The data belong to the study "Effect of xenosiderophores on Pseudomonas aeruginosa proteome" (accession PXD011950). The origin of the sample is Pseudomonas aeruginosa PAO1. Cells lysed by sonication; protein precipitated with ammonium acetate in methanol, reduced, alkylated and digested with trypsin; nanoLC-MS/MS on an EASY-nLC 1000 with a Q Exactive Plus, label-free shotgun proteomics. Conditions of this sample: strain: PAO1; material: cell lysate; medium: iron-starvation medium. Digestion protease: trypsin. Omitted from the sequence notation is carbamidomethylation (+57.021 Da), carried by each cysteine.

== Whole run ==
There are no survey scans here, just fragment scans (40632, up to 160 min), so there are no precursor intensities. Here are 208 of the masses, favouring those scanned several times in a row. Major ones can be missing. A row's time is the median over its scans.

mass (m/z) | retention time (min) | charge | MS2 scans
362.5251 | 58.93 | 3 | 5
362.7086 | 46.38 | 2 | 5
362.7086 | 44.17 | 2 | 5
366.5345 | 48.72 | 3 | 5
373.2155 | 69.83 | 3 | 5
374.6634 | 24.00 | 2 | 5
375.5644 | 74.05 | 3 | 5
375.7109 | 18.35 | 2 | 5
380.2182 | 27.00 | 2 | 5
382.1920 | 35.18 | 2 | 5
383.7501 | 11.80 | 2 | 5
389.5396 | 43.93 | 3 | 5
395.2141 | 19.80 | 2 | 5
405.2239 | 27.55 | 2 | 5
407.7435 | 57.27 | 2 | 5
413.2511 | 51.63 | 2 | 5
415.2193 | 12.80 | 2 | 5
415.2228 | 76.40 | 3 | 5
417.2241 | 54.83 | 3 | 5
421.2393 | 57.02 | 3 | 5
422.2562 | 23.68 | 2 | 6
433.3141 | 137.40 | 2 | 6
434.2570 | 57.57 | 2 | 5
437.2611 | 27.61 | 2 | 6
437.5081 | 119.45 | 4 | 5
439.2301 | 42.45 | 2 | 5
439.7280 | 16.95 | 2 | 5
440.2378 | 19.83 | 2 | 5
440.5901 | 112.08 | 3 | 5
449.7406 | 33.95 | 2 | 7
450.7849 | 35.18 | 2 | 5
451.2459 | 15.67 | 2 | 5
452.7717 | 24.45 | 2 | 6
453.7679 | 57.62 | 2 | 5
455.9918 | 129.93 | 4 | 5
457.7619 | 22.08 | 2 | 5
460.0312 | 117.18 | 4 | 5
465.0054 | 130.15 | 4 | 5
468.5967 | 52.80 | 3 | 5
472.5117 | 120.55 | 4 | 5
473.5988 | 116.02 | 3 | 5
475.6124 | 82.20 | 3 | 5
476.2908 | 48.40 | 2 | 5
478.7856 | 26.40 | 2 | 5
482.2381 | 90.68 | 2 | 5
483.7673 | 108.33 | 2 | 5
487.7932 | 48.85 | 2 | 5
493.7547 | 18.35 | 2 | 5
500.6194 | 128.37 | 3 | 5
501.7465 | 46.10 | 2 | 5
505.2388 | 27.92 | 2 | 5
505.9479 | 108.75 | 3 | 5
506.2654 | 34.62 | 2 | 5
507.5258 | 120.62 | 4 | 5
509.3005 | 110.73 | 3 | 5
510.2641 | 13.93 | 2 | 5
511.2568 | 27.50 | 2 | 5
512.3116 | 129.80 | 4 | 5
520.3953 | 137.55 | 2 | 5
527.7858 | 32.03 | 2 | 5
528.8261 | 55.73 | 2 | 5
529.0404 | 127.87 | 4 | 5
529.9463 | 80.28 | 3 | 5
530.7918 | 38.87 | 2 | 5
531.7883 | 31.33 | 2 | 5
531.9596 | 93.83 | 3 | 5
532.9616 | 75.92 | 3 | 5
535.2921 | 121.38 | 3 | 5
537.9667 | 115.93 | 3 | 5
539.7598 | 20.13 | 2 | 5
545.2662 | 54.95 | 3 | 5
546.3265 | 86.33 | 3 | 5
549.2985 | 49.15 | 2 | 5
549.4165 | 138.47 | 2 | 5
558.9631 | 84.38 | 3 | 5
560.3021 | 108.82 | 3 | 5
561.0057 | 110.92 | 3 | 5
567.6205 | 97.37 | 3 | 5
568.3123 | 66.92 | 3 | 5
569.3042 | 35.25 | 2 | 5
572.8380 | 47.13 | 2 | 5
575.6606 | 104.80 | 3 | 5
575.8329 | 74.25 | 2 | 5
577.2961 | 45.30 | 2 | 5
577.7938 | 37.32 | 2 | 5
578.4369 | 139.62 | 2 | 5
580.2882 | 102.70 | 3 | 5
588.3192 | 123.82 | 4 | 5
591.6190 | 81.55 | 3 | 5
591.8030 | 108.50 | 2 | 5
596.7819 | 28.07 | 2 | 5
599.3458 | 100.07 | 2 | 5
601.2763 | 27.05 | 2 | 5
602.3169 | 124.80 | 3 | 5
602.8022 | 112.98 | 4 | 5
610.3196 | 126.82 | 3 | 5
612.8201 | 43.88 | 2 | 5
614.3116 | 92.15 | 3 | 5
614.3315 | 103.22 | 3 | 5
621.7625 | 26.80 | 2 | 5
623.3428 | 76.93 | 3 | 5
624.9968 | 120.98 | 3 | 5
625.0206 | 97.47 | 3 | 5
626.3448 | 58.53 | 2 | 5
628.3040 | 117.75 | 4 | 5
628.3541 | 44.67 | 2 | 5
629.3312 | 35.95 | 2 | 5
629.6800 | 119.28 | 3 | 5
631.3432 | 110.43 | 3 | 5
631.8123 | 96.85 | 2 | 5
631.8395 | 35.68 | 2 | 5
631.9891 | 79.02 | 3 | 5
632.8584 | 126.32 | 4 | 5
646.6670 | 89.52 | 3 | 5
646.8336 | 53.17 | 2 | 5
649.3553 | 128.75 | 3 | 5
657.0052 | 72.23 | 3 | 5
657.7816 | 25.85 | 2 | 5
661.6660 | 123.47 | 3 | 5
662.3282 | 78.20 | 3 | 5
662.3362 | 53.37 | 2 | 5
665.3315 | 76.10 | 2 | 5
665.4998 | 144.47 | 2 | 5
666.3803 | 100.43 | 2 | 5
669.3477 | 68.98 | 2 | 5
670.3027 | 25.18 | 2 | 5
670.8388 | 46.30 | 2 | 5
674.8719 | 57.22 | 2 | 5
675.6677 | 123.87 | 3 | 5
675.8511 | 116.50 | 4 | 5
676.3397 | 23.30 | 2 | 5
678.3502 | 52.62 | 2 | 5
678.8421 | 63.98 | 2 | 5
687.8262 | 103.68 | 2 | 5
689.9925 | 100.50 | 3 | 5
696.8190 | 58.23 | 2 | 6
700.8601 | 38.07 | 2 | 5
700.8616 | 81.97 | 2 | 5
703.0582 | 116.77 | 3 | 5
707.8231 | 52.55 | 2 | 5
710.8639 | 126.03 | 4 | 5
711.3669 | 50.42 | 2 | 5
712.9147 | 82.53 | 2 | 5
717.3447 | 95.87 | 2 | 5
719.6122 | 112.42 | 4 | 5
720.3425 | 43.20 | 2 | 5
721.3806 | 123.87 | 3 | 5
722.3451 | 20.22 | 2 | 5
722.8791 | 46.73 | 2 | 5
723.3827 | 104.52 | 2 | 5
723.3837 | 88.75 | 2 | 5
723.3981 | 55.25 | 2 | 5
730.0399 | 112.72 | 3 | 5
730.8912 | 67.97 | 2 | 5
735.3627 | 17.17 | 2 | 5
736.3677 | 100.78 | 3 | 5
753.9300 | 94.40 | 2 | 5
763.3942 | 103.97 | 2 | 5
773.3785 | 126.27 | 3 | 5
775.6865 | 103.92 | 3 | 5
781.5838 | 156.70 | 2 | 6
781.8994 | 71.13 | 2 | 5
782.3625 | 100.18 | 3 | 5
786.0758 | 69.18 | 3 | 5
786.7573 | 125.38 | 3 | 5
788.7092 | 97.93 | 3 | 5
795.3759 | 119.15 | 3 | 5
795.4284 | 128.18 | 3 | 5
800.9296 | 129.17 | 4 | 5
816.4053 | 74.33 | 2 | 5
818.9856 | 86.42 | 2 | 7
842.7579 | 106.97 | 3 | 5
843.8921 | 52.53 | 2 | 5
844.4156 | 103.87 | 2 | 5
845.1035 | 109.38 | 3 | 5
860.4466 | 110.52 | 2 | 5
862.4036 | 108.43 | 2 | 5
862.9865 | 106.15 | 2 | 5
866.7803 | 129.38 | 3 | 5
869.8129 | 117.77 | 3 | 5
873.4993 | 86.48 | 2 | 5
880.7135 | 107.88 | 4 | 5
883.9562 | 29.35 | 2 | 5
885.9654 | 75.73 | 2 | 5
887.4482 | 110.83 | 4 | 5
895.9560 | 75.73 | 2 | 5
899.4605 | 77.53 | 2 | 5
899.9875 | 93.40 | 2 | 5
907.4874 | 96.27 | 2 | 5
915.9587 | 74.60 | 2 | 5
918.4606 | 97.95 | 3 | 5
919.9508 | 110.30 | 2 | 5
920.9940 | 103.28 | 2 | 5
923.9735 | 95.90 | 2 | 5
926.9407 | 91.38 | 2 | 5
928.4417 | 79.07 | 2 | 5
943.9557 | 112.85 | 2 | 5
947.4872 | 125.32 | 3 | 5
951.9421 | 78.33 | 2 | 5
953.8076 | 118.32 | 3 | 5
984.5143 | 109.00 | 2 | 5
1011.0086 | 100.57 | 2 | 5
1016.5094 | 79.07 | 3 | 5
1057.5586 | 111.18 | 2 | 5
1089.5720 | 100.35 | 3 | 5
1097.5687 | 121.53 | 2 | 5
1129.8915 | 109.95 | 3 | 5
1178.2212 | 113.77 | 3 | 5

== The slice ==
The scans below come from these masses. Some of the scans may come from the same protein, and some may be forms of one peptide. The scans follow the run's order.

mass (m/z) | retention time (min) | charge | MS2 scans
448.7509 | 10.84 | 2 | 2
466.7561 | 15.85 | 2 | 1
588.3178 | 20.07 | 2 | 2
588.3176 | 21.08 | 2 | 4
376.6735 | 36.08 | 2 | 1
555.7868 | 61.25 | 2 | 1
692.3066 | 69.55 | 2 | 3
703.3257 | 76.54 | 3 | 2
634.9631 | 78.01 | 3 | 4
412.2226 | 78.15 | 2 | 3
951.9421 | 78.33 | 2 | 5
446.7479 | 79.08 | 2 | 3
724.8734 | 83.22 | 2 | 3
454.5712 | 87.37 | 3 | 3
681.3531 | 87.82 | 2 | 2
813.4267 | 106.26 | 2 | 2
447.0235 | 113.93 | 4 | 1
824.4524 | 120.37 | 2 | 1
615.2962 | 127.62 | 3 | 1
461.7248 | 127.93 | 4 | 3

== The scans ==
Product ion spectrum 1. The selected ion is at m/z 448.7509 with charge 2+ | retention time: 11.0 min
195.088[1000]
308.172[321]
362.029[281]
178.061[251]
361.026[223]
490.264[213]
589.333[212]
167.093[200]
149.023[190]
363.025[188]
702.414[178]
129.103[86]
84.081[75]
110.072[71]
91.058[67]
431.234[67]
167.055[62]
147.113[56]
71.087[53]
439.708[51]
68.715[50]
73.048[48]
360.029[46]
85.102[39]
Top hit: GHIVAGNTK
Confidence: 99%
Identified fragments: 147.11 -> y1 +K | 490.26 -> y5 | 589.33 -> y6 +V | 702.41 -> y7 +I | 195.09 -> b2 +GH | 308.17 -> b3 +I | 129.10 -> y1-18 | 167.09 -> a2 | 84.08 -> K-17 immonium | 110.07 -> H immonium

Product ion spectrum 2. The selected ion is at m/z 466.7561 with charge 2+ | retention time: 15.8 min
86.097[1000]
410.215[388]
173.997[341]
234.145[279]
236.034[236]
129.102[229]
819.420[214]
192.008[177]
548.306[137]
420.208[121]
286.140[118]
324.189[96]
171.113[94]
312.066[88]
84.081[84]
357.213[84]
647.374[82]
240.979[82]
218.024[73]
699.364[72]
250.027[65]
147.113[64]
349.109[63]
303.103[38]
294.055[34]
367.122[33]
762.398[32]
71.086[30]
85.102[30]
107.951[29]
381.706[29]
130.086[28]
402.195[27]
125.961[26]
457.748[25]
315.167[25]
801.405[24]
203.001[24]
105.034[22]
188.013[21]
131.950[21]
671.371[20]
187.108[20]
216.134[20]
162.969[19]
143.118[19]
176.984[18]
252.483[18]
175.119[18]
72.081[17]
Top hit: IGDVKGESK
Confidence: 99%
Identified fragments: 147.11 -> y1 +K | 234.15 -> y2 +S | 420.21 -> y4 +GE | 548.31 -> y5 +K | 647.37 -> y6 +V | 324.19 -> y6(2+) | 762.40 -> y7 +D | 381.71 -> y7(2+) | 819.42 -> y8 +G | 410.22 -> y8(2+) | 171.11 -> b2 +IG | 286.14 -> b3 +D | 699.36 -> b7 | 129.10 -> y1-18 | 130.09 -> y1-17 | 216.13 -> y2-18 | 402.20 -> y4-18 | 801.41 -> y8-18 | 143.12 -> a2 | 671.37 -> a7 | 457.75 -> prec-18(2+) | 315.17 -> int. KGE | 72.08 -> V immonium | 84.08 -> K-17 immonium | 86.10 -> L/I immonium

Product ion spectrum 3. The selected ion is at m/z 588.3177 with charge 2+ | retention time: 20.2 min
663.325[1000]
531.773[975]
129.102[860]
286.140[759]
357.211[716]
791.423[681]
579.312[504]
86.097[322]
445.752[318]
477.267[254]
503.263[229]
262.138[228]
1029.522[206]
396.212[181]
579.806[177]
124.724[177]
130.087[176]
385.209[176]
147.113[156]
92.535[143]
Against scan 2, this peptide measures about 243.12 Da heavier. Recurring here: that scan's b3 and y1. Moved by the same mass, divided by the ion's charge: scan 2's y2 to 477.27 (y4 here), y4 to 663.33 (y6 here), y5 to 791.42 (y7 here), y6(2+) to 445.75 (y8(2+) here), y7(2+) to 503.26 (y9(2+) here).
Top hit: IGDVKGESKDK
Confidence: 99%
Identified fragments: 147.11 -> y1 +K | 262.14 -> y2 +D | 477.27 -> y4 +SK | 663.33 -> y6 +GE | 791.42 -> y7 +K | 396.21 -> y7(2+) | 445.75 -> y8(2+) +V | 503.26 -> y9(2+) +D | 531.77 -> y10(2+) +G | 286.14 -> b3 +IGD | 385.21 -> b4 +V | 1029.52 -> b10 | 129.10 -> y1-18 | 130.09 -> y1-17 | 357.21 -> a4 | 579.31 -> prec-18(2+) | 579.81 -> prec-17(2+) | 86.10 -> L/I immonium

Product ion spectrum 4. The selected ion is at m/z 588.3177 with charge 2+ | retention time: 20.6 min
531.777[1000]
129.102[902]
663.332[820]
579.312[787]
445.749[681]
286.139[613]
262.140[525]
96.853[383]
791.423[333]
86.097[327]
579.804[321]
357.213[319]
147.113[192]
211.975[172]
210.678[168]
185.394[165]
The same precursor as scan 3 and at about the same time. Recurring here: that scan's b3, y1, y2, y6, y7, y8(2+) and y10(2+).
Top hit: IGDVKGESKDK
Confidence: 99%
Identified fragments: 147.11 -> y1 +K | 262.14 -> y2 +D | 663.33 -> y6 | 791.42 -> y7 +K | 445.75 -> y8(2+) +V | 531.78 -> y10(2+) +GD | 286.14 -> b3 +IGD | 129.10 -> y1-18 | 579.31 -> prec-18(2+) | 579.80 -> prec-17(2+) | 86.10 -> L/I immonium

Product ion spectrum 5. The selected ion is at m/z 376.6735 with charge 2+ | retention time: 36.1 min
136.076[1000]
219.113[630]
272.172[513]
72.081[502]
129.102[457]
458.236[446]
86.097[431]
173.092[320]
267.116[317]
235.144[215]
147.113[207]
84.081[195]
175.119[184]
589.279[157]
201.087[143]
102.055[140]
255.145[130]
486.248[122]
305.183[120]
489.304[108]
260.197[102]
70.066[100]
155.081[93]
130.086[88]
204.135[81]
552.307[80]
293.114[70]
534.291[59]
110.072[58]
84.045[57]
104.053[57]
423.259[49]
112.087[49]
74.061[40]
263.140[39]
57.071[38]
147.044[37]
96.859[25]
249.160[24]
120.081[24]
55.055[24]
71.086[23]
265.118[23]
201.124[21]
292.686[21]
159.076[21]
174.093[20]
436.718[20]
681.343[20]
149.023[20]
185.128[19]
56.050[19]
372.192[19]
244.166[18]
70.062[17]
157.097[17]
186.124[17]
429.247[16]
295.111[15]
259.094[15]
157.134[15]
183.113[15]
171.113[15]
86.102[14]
Top hit: no confident match

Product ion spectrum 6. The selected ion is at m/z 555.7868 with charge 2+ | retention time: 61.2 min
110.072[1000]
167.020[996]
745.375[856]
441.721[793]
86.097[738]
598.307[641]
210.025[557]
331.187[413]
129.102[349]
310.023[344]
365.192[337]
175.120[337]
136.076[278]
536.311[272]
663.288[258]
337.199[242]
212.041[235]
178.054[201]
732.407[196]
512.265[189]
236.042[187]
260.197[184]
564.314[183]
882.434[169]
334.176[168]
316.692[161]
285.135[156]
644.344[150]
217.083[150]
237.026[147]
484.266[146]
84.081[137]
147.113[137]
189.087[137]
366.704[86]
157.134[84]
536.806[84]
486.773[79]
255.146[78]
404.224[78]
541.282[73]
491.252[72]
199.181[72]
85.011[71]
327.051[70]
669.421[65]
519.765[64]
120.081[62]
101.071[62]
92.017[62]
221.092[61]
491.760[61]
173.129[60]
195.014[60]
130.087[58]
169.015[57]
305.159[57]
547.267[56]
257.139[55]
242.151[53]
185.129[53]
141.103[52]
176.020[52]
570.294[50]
Top hit: unassigned

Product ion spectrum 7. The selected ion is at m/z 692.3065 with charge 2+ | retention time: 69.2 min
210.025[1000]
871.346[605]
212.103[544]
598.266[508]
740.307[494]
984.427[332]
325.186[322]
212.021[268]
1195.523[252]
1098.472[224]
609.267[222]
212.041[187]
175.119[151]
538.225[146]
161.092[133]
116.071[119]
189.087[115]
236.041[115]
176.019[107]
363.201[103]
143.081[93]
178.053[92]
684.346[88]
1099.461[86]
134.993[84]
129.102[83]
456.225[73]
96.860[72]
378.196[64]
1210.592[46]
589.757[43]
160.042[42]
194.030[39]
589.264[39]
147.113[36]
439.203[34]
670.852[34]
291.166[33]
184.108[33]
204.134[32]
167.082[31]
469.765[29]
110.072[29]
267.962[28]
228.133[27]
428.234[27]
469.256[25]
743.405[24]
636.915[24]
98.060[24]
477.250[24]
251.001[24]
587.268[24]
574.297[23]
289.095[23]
Top hit: STPNLMMACSSGK
Confidence: 99%
Identified fragments: 147.11 -> y1 +K | 204.13 -> y2 +G | 291.17 -> y3 +S | 378.20 -> y4 +S | 538.23 -> y5 +C | 609.27 -> y6 +A | 740.31 -> y7 +M | 871.35 -> y8 +M | 984.43 -> y9 +L | 1098.47 -> y10 +N | 1195.52 -> y11 +P | 598.27 -> y11(2+) | 189.09 -> b2 +ST | 129.10 -> y1-18 | 589.26 -> y11-18(2+) | 589.76 -> y11-17(2+) | 161.09 -> a2 | 184.11 -> int. PN-28 | 212.10 -> int. PN | 228.13 -> int. NL | 325.19 -> int. PNL | 456.23 -> int. PNLM | 587.27 -> int. PNLMM

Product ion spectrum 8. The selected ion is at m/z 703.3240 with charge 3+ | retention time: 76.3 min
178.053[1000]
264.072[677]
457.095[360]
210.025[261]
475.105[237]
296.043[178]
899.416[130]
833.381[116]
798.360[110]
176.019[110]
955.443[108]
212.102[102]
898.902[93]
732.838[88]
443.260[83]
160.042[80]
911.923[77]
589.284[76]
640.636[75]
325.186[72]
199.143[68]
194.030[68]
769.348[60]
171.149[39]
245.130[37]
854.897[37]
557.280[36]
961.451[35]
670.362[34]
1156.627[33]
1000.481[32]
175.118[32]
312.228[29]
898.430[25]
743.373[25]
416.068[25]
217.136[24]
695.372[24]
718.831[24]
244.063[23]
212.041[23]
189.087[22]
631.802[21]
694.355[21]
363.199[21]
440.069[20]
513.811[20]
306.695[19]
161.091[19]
Top hit: STPNLMMACSSGKHYPQAK
Confidence: 90%
Identified fragments: 443.26 -> y4 | 631.80 -> y11(2+) | 732.84 -> y13(2+) +MA | 798.36 -> y14(2+) +M | 854.90 -> y15(2+) +L | 911.92 -> y16(2+) +N | 640.64 -> y17(3+) +P | 189.09 -> b2 +ST | 161.09 -> a2

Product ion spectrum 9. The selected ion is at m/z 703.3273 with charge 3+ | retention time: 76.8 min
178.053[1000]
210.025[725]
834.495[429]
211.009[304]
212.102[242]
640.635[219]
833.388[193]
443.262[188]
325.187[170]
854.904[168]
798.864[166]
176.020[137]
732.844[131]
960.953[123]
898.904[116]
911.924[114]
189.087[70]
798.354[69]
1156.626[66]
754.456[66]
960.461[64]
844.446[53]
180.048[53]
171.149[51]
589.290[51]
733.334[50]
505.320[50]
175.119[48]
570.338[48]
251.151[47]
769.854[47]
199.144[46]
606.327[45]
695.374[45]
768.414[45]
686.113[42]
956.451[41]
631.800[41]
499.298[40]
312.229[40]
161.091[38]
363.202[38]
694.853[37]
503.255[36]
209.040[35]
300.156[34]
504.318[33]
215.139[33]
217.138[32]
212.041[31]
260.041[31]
The same precursor as scan 8 and at about the same time. The peaks in common include that scan's b2, y4, y11(2+), y13(2+), y14(2+), y15(2+), y16(2+) and y17(3+).
Top hit: STPNLMMACSSGKHYPQAK
Confidence: 90%
Identified fragments: 443.26 -> y4 | 606.33 -> y5 +Y | 631.80 -> y11(2+) | 732.84 -> y13(2+) +MA | 798.35 -> y14(2+) +M | 854.90 -> y15(2+) +L | 911.92 -> y16(2+) +N | 960.46 -> y17(2+) +P | 640.64 -> y17(3+) | 189.09 -> b2 +ST | 589.29 -> y5-17 | 161.09 -> a2

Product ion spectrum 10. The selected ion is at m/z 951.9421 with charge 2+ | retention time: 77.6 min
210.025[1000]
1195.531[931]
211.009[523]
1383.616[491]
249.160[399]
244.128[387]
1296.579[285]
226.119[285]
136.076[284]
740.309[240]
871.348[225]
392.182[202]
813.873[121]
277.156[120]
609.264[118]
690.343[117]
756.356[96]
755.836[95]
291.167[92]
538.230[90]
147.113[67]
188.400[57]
Against scan 7, this peptide measures about 519.27 Da heavier. The peaks in common include scan 7's y1, y3, y5, y6, y7, y8 and y11.
Top hit: YIDKSTPNLMMACSSGK
Confidence: 99%
Identified fragments: 147.11 -> y1 +K | 291.17 -> y3 +SG | 538.23 -> y5 +CS | 609.26 -> y6 +A | 740.31 -> y7 +M | 871.35 -> y8 +M | 1195.53 -> y11 +PNL | 1296.58 -> y12 +T | 1383.62 -> y13 +S | 756.36 -> y14(2+) +K | 813.87 -> y15(2+) +D | 277.16 -> b2 +YI | 392.18 -> b3 +D | 690.34 -> b6-18 | 249.16 -> a2 | 244.13 -> int. DK | 136.08 -> Y immonium

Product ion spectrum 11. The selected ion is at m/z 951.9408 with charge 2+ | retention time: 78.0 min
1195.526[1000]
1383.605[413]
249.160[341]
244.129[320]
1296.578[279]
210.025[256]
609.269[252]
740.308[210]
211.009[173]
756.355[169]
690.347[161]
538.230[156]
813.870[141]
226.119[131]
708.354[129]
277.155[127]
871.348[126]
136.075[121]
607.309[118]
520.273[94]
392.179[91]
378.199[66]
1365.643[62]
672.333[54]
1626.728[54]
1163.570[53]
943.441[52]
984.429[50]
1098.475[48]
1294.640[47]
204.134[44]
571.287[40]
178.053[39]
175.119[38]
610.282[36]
Same precursor as scan 10 and at about the same time. Shared peaks include that scan's y6, y7, y8, y11, y12, y13, y14(2+) and y15(2+).
Top hit: YIDKSTPNLMMACSSGK
Confidence: 99%
Identified fragments: 204.13 -> y2 +GK | 378.20 -> y4 +SS | 538.23 -> y5 +C | 609.27 -> y6 +A | 740.31 -> y7 +M | 871.35 -> y8 +M | 984.43 -> y9 +L | 1098.48 -> y10 +N | 1195.53 -> y11 +P | 1296.58 -> y12 +T | 1383.61 -> y13 +S | 756.36 -> y14(2+) +K | 1626.73 -> y15 +D | 813.87 -> y15(2+) | 277.16 -> b2 +YI | 392.18 -> b3 +D | 520.27 -> b4 +K | 607.31 -> b5 +S | 708.35 -> b6 +T | 1163.57 -> b10 | 1365.64 -> b12 +MA | 690.35 -> b6-18 | 249.16 -> a2 | 943.44 -> prec-17(2+) | 244.13 -> int. DK | 136.08 -> Y immonium

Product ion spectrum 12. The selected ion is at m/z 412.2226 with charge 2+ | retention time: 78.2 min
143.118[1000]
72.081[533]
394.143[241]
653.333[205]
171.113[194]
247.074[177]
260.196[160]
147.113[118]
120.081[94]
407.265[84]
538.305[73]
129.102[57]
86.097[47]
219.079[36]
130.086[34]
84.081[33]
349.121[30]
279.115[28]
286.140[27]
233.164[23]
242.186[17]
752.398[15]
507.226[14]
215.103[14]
Top hit: AVDMFIK
Confidence: 99%
Identified fragments: 147.11 -> y1 +K | 260.20 -> y2 +I | 407.27 -> y3 +F | 538.31 -> y4 +M | 653.33 -> y5 +D | 752.40 -> y6 +V | 171.11 -> b2 +AV | 286.14 -> b3 +D | 129.10 -> y1-18 | 130.09 -> y1-17 | 242.19 -> y2-18 | 143.12 -> a2 | 215.10 -> int. VD | 219.08 -> int. DM-28 | 247.07 -> int. DM | 279.12 -> int. MF | 394.14 -> int. DMF | 507.23 -> int. DMFI | 72.08 -> V immonium | 84.08 -> K-17 immonium | 86.10 -> L/I immonium | 120.08 -> F immonium

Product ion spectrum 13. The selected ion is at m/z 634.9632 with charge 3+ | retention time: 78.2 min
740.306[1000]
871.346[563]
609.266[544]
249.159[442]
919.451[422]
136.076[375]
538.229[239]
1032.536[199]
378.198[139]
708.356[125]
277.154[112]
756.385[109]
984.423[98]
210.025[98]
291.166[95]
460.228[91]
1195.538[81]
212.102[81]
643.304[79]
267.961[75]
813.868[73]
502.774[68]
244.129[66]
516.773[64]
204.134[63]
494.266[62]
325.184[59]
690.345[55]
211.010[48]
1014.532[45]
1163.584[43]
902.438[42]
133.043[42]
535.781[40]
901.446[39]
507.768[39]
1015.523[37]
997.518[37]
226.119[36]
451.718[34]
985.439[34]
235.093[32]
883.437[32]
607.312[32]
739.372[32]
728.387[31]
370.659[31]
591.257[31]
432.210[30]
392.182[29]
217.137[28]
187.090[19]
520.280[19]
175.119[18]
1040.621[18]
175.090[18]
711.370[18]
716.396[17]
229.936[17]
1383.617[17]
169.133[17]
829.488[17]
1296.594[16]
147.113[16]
The same neutral mass as scan 11, in a different charge state and at about the same time. Recurring here: that scan's y5, y6, y7, y8, y9, y11, y13 and y15(2+).
Top hit: YIDKSTPNLMMACSSGK
Confidence: 99%
Identified fragments: 147.11 -> y1 +K | 204.13 -> y2 +G | 291.17 -> y3 +S | 378.20 -> y4 +S | 538.23 -> y5 +C | 609.27 -> y6 +A | 740.31 -> y7 +M | 370.66 -> y7(2+) | 871.35 -> y8 +M | 984.42 -> y9 +L | 1195.54 -> y11 +PN | 1383.62 -> y13 +ST | 813.87 -> y15(2+) +DK | 277.15 -> b2 +YI | 392.18 -> b3 +D | 520.28 -> b4 +K | 607.31 -> b5 +S | 708.36 -> b6 +T | 919.45 -> b8 +PN | 460.23 -> b8(2+) | 1032.54 -> b9 +L | 516.77 -> b9(2+) | 1163.58 -> b10 +M | 591.26 -> y6-18 | 690.35 -> b6-18 | 901.45 -> b8-18 | 451.72 -> b8-17(2+) | 1014.53 -> b9-18 | 507.77 -> b9-18(2+) | 249.16 -> a2 | 212.10 -> int. PN | 244.13 -> int. DK | 325.18 -> int. PNL | 432.21 -> int. DKST | 133.04 -> C(cam) immonium | 136.08 -> Y immonium

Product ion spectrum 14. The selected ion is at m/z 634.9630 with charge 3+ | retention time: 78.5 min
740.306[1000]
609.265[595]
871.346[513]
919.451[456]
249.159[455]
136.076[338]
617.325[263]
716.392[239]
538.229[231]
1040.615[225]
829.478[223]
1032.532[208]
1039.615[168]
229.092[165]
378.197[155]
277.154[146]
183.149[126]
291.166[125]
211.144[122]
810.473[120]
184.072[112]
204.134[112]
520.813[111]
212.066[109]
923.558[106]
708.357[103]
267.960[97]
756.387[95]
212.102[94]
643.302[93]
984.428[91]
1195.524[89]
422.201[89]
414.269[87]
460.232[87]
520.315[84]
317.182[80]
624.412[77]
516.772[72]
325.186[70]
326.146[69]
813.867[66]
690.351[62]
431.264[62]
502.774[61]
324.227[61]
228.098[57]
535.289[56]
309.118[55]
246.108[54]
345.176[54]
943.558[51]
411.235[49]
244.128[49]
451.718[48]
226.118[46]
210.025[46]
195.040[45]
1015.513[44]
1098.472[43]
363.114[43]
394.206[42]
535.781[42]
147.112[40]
Same neutral mass as scan 11, at another charge. The peaks in common include that scan's y5, y6, y7, y8, y9, y10, y11 and y15(2+).
Top hit: YIDKSTPNLMMACSSGK
Confidence: 99%
Identified fragments: 147.11 -> y1 +K | 204.13 -> y2 +G | 291.17 -> y3 +S | 378.20 -> y4 +S | 538.23 -> y5 +C | 609.27 -> y6 +A | 740.31 -> y7 +M | 871.35 -> y8 +M | 984.43 -> y9 +L | 1098.47 -> y10 +N | 1195.52 -> y11 +P | 813.87 -> y15(2+) | 277.15 -> b2 +YI | 708.36 -> b6 | 919.45 -> b8 +PN | 460.23 -> b8(2+) | 1032.53 -> b9 +L | 516.77 -> b9(2+) | 690.35 -> b6-18 | 394.21 -> b7-18(2+) | 451.72 -> b8-17(2+) | 1015.51 -> b9-17 | 249.16 -> a2 | 212.10 -> int. PN | 244.13 -> int. DK | 317.18 -> int. KST | 325.19 -> int. PNL | 363.11 -> int. MAC | 136.08 -> Y immonium

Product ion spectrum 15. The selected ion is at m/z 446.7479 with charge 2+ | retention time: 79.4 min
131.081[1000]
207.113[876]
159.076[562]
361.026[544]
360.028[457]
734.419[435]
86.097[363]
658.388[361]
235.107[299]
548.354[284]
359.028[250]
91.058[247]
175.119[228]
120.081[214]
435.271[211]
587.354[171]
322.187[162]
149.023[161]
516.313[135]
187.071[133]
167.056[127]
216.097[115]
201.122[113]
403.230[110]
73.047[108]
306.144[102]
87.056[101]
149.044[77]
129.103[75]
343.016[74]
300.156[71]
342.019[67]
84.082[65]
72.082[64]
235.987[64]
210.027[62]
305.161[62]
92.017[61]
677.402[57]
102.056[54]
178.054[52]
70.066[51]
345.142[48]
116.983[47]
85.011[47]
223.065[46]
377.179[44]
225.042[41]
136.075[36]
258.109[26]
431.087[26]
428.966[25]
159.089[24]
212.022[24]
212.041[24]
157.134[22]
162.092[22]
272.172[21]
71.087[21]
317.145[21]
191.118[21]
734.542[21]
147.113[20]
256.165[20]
Top hit: SAGELIFR
Confidence: 99%
Identified fragments: 175.12 -> y1 +R | 322.19 -> y2 +F | 435.27 -> y3 +I | 548.35 -> y4 +L | 677.40 -> y5 +E | 734.42 -> y6 +G | 403.23 -> y7(2+) +A | 159.08 -> b2 +SA | 216.10 -> b3 +G | 345.14 -> b4 +E | 305.16 -> y2-17 | 131.08 -> a2 | 317.15 -> a4 | 187.07 -> int. GE | 258.11 -> int. AGE | 300.16 -> int. GEL | 86.10 -> L/I immonium | 102.06 -> E immonium | 120.08 -> F immonium

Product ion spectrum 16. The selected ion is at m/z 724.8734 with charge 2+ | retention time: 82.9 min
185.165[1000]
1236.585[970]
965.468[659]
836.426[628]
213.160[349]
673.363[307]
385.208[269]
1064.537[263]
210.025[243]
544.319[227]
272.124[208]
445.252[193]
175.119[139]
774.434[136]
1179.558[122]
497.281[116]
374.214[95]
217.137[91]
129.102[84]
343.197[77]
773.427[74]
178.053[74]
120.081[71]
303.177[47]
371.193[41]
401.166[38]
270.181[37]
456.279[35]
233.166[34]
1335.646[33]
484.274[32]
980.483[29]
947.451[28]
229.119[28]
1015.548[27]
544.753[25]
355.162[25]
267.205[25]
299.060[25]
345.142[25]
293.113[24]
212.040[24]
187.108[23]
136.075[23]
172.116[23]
Top hit: LVGDVEYEVAAQR
Confidence: 99%
Identified fragments: 175.12 -> y1 +R | 303.18 -> y2 +Q | 374.21 -> y3 +A | 445.25 -> y4 +A | 544.32 -> y5 +V | 673.36 -> y6 +E | 836.43 -> y7 +Y | 965.47 -> y8 +E | 1064.54 -> y9 +V | 1179.56 -> y10 +D | 1236.59 -> y11 +G | 1335.65 -> y12 +V | 213.16 -> b2 +LV | 270.18 -> b3 +G | 385.21 -> b4 +D | 484.27 -> b5 +V | 947.45 -> y8-18 | 185.17 -> a2 | 456.28 -> a5 | 229.12 -> int. VE | 272.12 -> int. VGD | 293.11 -> int. EY | 371.19 -> int. VGDV | 401.17 -> int. GDVE | 136.08 -> Y immonium

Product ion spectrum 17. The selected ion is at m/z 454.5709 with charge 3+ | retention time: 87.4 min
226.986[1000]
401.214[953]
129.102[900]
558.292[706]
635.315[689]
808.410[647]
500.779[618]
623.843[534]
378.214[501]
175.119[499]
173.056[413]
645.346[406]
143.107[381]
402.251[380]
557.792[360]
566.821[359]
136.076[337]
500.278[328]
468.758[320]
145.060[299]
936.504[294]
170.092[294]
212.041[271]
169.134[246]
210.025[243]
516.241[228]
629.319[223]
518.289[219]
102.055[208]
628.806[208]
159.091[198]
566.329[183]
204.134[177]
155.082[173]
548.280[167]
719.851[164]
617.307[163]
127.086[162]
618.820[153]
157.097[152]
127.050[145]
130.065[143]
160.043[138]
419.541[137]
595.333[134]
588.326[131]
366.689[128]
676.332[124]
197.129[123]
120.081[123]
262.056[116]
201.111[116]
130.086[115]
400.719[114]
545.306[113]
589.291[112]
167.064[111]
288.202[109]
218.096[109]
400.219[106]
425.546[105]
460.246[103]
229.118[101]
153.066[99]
Top hit: DGGPVKYGWNIR
Confidence: 99%
Identified fragments: 175.12 -> y1 +R | 288.20 -> y2 +I | 402.25 -> y3 +N | 588.33 -> y4 +W | 645.35 -> y5 +G | 808.41 -> y6 +Y | 936.50 -> y7 +K | 468.76 -> y7(2+) | 518.29 -> y8(2+) +V | 566.82 -> y9(2+) +P | 378.21 -> y9(3+) | 595.33 -> y10(2+) +G | 623.84 -> y11(2+) +G | 173.06 -> b2 +DG | 460.25 -> y7-17(2+) | 145.06 -> a2 | 545.31 -> int. PVKYG | 136.08 -> Y immonium | 159.09 -> W immonium

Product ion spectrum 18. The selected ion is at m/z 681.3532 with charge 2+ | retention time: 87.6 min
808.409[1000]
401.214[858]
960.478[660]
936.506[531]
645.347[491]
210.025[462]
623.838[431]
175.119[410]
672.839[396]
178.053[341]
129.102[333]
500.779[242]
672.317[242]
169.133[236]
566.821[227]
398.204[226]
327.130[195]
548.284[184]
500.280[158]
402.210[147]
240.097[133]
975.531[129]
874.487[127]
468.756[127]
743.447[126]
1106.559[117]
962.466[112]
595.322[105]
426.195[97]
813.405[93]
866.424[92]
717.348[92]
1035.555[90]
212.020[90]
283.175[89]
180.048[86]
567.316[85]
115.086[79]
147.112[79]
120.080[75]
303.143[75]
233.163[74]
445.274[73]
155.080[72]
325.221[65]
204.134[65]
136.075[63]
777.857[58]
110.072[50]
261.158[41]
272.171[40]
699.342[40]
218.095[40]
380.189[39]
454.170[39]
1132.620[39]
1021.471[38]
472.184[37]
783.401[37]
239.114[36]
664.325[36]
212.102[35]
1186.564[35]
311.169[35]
The same neutral mass as scan 17, at another charge and at about the same time. The peaks in common include that scan's y1, y5, y6, y7, y7(2+), y9(2+), y10(2+) and y11(2+).
Top hit: DGGPVKYGWNIR
Confidence: 99%
Identified fragments: 175.12 -> y1 +R | 645.35 -> y5 | 808.41 -> y6 +Y | 936.51 -> y7 +K | 468.76 -> y7(2+) | 1132.62 -> y9 +PV | 566.82 -> y9(2+) | 595.32 -> y10(2+) +G | 623.84 -> y11(2+) +G | 327.13 -> b4 | 426.20 -> b5 +V | 717.35 -> b7 +KY | 699.34 -> b7-18 | 398.20 -> a5 | 672.84 -> prec-17(2+) | 212.10 -> int. GGP | 311.17 -> int. GGPV | 325.22 -> int. PVK | 136.08 -> Y immonium

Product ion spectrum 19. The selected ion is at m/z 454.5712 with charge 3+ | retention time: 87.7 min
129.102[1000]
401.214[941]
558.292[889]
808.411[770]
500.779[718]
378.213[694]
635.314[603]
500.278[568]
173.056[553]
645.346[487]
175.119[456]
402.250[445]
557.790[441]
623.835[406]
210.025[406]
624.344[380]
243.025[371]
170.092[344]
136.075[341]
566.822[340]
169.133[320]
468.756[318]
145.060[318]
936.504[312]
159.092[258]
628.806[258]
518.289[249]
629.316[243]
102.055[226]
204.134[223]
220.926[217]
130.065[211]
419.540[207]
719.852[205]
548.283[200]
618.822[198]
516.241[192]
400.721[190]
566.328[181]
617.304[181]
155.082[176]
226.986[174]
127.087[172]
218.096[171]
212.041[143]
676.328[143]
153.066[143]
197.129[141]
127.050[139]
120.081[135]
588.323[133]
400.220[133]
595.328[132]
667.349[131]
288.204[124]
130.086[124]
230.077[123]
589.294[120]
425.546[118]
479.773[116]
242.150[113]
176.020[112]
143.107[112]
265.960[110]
Same neutral mass as scan 18, at another charge and at about the same time. The peaks in common include that scan's y1, y5, y6, y7, y7(2+), y9(2+), y10(2+) and y11(2+).
Top hit: DGGPVKYGWNIR
Confidence: 99%
Identified fragments: 175.12 -> y1 +R | 288.20 -> y2 +I | 402.25 -> y3 +N | 588.32 -> y4 +W | 645.35 -> y5 +G | 808.41 -> y6 +Y | 936.50 -> y7 +K | 468.76 -> y7(2+) | 518.29 -> y8(2+) +V | 566.82 -> y9(2+) +P | 378.21 -> y9(3+) | 595.33 -> y10(2+) +G | 623.84 -> y11(2+) +G | 173.06 -> b2 +DG | 230.08 -> b3 +G | 145.06 -> a2 | 136.08 -> Y immonium | 159.09 -> W immonium

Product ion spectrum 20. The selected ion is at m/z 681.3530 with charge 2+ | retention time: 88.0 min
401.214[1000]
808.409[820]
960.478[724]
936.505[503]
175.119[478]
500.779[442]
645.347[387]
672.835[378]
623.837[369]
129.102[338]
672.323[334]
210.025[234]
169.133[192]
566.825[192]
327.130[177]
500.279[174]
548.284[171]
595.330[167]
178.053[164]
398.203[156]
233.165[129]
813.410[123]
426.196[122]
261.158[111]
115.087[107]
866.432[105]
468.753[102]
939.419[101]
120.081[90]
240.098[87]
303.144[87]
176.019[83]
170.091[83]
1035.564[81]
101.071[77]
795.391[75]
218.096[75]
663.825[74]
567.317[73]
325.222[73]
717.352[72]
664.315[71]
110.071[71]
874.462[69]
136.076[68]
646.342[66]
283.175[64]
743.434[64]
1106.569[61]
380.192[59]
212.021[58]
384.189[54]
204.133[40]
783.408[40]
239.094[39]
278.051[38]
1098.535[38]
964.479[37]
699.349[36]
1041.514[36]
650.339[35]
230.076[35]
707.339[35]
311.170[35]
Same neutral mass as scan 19, in a different charge state and at about the same time. The peaks in common include that scan's b3, y1, y5, y6, y7, y7(2+), y10(2+) and y11(2+).
Top hit: DGGPVKYGWNIR
Confidence: 99%
Identified fragments: 175.12 -> y1 +R | 645.35 -> y5 | 808.41 -> y6 +Y | 936.51 -> y7 +K | 468.75 -> y7(2+) | 1035.56 -> y8 +V | 595.33 -> y10(2+) +GP | 623.84 -> y11(2+) +G | 230.08 -> b3 +DGG | 327.13 -> b4 +P | 426.20 -> b5 +V | 717.35 -> b7 +KY | 699.35 -> b7-18 | 398.20 -> a5 | 672.84 -> prec-17(2+) | 311.17 -> int. GGPV | 325.22 -> int. PVK | 136.08 -> Y immonium

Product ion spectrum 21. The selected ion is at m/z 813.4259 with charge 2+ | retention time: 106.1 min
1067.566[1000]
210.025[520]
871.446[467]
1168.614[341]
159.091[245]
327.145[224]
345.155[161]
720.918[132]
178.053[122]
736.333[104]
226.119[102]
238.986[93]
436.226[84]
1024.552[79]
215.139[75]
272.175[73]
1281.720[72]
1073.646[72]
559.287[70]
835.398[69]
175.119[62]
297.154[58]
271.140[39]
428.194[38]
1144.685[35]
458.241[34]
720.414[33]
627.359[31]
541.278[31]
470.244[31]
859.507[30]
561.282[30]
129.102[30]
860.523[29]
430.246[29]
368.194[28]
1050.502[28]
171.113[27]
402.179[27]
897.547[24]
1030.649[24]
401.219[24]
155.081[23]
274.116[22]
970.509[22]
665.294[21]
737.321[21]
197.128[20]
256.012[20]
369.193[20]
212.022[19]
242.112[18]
Top hit: ASWITPVPGGVGPMTR
Confidence: 90%
Identified fragments: 175.12 -> y1 +R | 561.28 -> y5 | 871.45 -> y9 | 436.23 -> y9(2+) | 970.51 -> y10 +V | 1067.57 -> y11 +P | 1168.61 -> y12 +T | 345.16 -> b3 +ASW | 458.24 -> b4 +I | 559.29 -> b5 +T | 327.15 -> b3-18 | 541.28 -> b5-18 | 430.25 -> a4 | 155.08 -> int. PG | 197.13 -> int. PV | 215.14 -> int. IT | 271.14 -> int. GGVG | 274.12 -> int. SW | 368.19 -> int. PGGVG | 401.22 -> int. WIT | 159.09 -> W immonium

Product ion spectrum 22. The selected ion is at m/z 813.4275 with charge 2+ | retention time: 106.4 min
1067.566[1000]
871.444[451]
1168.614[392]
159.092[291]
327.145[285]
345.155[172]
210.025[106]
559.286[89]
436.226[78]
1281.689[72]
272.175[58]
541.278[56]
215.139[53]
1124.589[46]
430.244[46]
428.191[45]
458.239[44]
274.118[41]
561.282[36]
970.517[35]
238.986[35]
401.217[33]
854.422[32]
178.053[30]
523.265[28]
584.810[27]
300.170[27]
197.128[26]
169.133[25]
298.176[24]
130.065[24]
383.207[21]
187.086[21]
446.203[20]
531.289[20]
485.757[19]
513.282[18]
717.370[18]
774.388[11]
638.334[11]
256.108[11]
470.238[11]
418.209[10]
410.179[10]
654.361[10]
The same precursor as scan 21 and at about the same time. Recurring here: that scan's b4, b5, y5, y9, y9(2+), y10, y11 and y12.
Top hit: ASWITPVPGGVGPMTR
Confidence: 99%
Identified fragments: 561.28 -> y5 | 717.37 -> y7 +GV | 774.39 -> y8 +G | 871.44 -> y9 +P | 436.23 -> y9(2+) | 970.52 -> y10 +V | 485.76 -> y10(2+) | 1067.57 -> y11 +P | 1168.61 -> y12 +T | 584.81 -> y12(2+) | 1281.69 -> y13 +I | 345.16 -> b3 +ASW | 458.24 -> b4 +I | 559.29 -> b5 +T | 854.42 -> y9-17 | 327.15 -> b3-18 | 541.28 -> b5-18 | 638.33 -> b6-18 | 430.24 -> a4 | 531.29 -> a5 | 169.13 -> int. PV-28 | 197.13 -> int. PV | 215.14 -> int. IT | 256.11 -> int. SW-18 | 272.18 -> int. WI-28 | 274.12 -> int. SW | 298.18 -> int. TPV | 300.17 -> int. WI | 383.21 -> int. WIT-18 | 401.22 -> int. WIT | 159.09 -> W immonium

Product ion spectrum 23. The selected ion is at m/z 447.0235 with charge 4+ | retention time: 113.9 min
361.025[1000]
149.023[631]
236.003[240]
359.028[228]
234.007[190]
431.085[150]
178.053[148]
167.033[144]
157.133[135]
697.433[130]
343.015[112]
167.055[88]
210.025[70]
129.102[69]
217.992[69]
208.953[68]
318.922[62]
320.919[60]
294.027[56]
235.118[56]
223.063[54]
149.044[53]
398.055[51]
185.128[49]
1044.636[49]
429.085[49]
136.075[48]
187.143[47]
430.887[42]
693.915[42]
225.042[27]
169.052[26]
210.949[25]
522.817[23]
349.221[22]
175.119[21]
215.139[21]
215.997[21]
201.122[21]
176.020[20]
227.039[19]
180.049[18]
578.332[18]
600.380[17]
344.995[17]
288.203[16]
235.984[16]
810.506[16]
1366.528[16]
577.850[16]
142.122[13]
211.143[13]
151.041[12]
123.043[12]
Top hit: ALLTTIQPHLPPSLKR
Confidence: 90%
Identified fragments: 175.12 -> y1 +R | 600.38 -> y5 | 697.43 -> y6 +P | 349.22 -> y6(2+) | 810.51 -> y7 +L | 1044.64 -> y9 +PH | 522.82 -> y9(2+) | 693.92 -> y12(2+) +TIQ | 185.13 -> b2 +AL | 577.85 -> y10-18(2+) | 578.33 -> y10-17(2+) | 157.13 -> a2

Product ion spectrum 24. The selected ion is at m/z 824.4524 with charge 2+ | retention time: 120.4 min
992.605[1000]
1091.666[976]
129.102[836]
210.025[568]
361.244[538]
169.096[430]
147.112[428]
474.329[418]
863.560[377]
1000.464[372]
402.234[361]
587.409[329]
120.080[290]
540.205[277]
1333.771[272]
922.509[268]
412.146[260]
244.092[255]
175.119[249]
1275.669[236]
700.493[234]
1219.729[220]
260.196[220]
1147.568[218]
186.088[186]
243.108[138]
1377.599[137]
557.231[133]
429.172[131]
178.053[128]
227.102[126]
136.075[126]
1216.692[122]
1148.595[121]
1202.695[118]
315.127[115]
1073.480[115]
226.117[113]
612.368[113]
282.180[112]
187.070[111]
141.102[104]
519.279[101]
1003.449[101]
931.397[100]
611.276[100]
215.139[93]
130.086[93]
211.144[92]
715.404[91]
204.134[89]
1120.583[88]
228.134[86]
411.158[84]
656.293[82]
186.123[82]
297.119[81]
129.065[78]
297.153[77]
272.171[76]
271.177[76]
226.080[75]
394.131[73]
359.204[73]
Top hit: AGGENQVEYLIITLK
Confidence: 99%
Identified fragments: 147.11 -> y1 +K | 260.20 -> y2 +L | 361.24 -> y3 +T | 474.33 -> y4 +I | 587.41 -> y5 +I | 700.49 -> y6 +L | 863.56 -> y7 +Y | 992.61 -> y8 +E | 1091.67 -> y9 +V | 1219.73 -> y10 +Q | 1333.77 -> y11 +N | 129.07 -> b2 +AG | 186.09 -> b3 +G | 315.13 -> b4 +E | 429.17 -> b5 +N | 557.23 -> b6 +Q | 656.29 -> b7 +V | 129.10 -> y1-18 | 130.09 -> y1-17 | 1202.70 -> y10-17 | 297.12 -> b4-18 | 411.16 -> b5-18 | 412.15 -> b5-17 | 540.21 -> b6-17 | 187.07 -> int. GE | 215.14 -> int. IT | 226.08 -> int. EN-18 | 228.13 -> int. QV | 243.11 -> int. NQ | 244.09 -> int. EN | 519.28 -> int. EYLI | 136.08 -> Y immonium

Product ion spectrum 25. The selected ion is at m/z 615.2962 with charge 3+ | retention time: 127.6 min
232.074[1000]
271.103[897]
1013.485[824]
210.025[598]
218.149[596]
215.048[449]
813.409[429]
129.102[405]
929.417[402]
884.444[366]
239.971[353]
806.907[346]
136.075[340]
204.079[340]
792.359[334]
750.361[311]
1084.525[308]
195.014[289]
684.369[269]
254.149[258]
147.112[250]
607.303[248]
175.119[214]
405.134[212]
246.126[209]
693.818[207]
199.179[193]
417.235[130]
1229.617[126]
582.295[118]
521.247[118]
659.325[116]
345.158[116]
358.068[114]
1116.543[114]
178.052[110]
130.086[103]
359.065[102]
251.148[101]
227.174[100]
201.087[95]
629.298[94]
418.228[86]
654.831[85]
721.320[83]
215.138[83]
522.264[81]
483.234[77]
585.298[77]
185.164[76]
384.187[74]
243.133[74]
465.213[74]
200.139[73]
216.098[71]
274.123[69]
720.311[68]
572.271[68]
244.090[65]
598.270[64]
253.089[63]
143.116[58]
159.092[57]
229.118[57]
Top hit: ACLLENTLHAAEHLHD
Confidence: 99%
Identified fragments: 271.10 -> y2 +HD | 384.19 -> y3 +L | 521.25 -> y4 +H | 721.32 -> y6 +AE | 792.36 -> y7 +A | 929.42 -> y8 +H | 465.21 -> y8(2+) | 572.27 -> y10(2+) +TL | 629.30 -> y11(2+) +N | 693.82 -> y12(2+) +E | 750.36 -> y13(2+) +L | 806.91 -> y14(2+) +L | 232.07 -> b2 +AC | 345.16 -> b3 +L | 253.09 -> y2-18 | 204.08 -> a2

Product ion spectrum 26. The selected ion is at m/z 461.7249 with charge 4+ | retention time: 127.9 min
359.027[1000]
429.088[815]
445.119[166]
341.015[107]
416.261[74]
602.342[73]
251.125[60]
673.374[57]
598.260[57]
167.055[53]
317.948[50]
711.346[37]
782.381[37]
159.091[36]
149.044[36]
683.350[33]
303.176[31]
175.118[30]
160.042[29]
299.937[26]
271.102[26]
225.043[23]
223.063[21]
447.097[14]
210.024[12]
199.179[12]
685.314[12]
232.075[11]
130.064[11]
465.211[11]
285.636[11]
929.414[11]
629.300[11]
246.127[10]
The same neutral mass as scan 25, at another charge and at about the same time. The peaks in common include that scan's b2, y2, y8, y8(2+) and y11(2+).
Top hit: ACLLENTLHAAEHLHD
Confidence: 90%
Identified fragments: 271.10 -> y2 +HD | 929.41 -> y8 | 465.21 -> y8(2+) | 629.30 -> y11(2+) +NTL | 232.08 -> b2 +AC | 685.31 -> y12-17(2+)

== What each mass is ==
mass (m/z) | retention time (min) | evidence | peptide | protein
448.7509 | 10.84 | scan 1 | GHIVAGNTK | suhB
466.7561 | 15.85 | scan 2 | IGDVKGESK | hcp1
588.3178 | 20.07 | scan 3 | IGDVKGESKDK | hcp1
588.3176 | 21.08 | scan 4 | IGDVKGESKDK | hcp1
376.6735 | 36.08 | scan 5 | unknown | -
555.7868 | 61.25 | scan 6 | unknown | -
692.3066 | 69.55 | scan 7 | STPNLMMACSSGK | hcp1
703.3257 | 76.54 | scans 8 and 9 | STPNLMMACSSGKHYPQAK | hcp1
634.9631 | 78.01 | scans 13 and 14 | YIDKSTPNLMMACSSGK | hcp1
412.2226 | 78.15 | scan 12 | AVDMFIK | hcp1
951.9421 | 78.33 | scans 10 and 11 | YIDKSTPNLMMACSSGK | hcp1
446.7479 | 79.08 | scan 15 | SAGELIFR | suhB
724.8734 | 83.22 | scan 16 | LVGDVEYEVAAQR | folD
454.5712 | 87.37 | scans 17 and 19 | DGGPVKYGWNIR | hcp1
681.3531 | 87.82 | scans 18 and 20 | DGGPVKYGWNIR | hcp1
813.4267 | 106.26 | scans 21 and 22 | ASWITPVPGGVGPMTR | folD
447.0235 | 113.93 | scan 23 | ALLTTIQPHLPPSLKR | suhB
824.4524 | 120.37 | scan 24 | AGGENQVEYLIITLK | hcp1
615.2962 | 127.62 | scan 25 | ACLLENTLHAAEHLHD | folD
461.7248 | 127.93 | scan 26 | ACLLENTLHAAEHLHD | folD

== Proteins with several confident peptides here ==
- Scans 1, 15 and 23: 3 peptides of Nus factor SuhB (suhB, Q9HXI4). These scans cover residues 14-21, 244-252 and 256-271 of its 271 residues.
- Scans 2, 3, 4, 7, 8, 9, 10, 11, 12, 13, 14, 17, 18, 19, 20 and 24: 8 peptides of Protein hcp1 (hcp1, Q9I747). These scans cover residues 2-19, 61-83, 89-103 and 146-157 of its 162 residues.
- Scans 16, 21, 22, 25 and 26: 3 peptides of Bifunctional protein FolD (folD, Q9I2U6). These scans cover residues 240-284 of its 284 residues.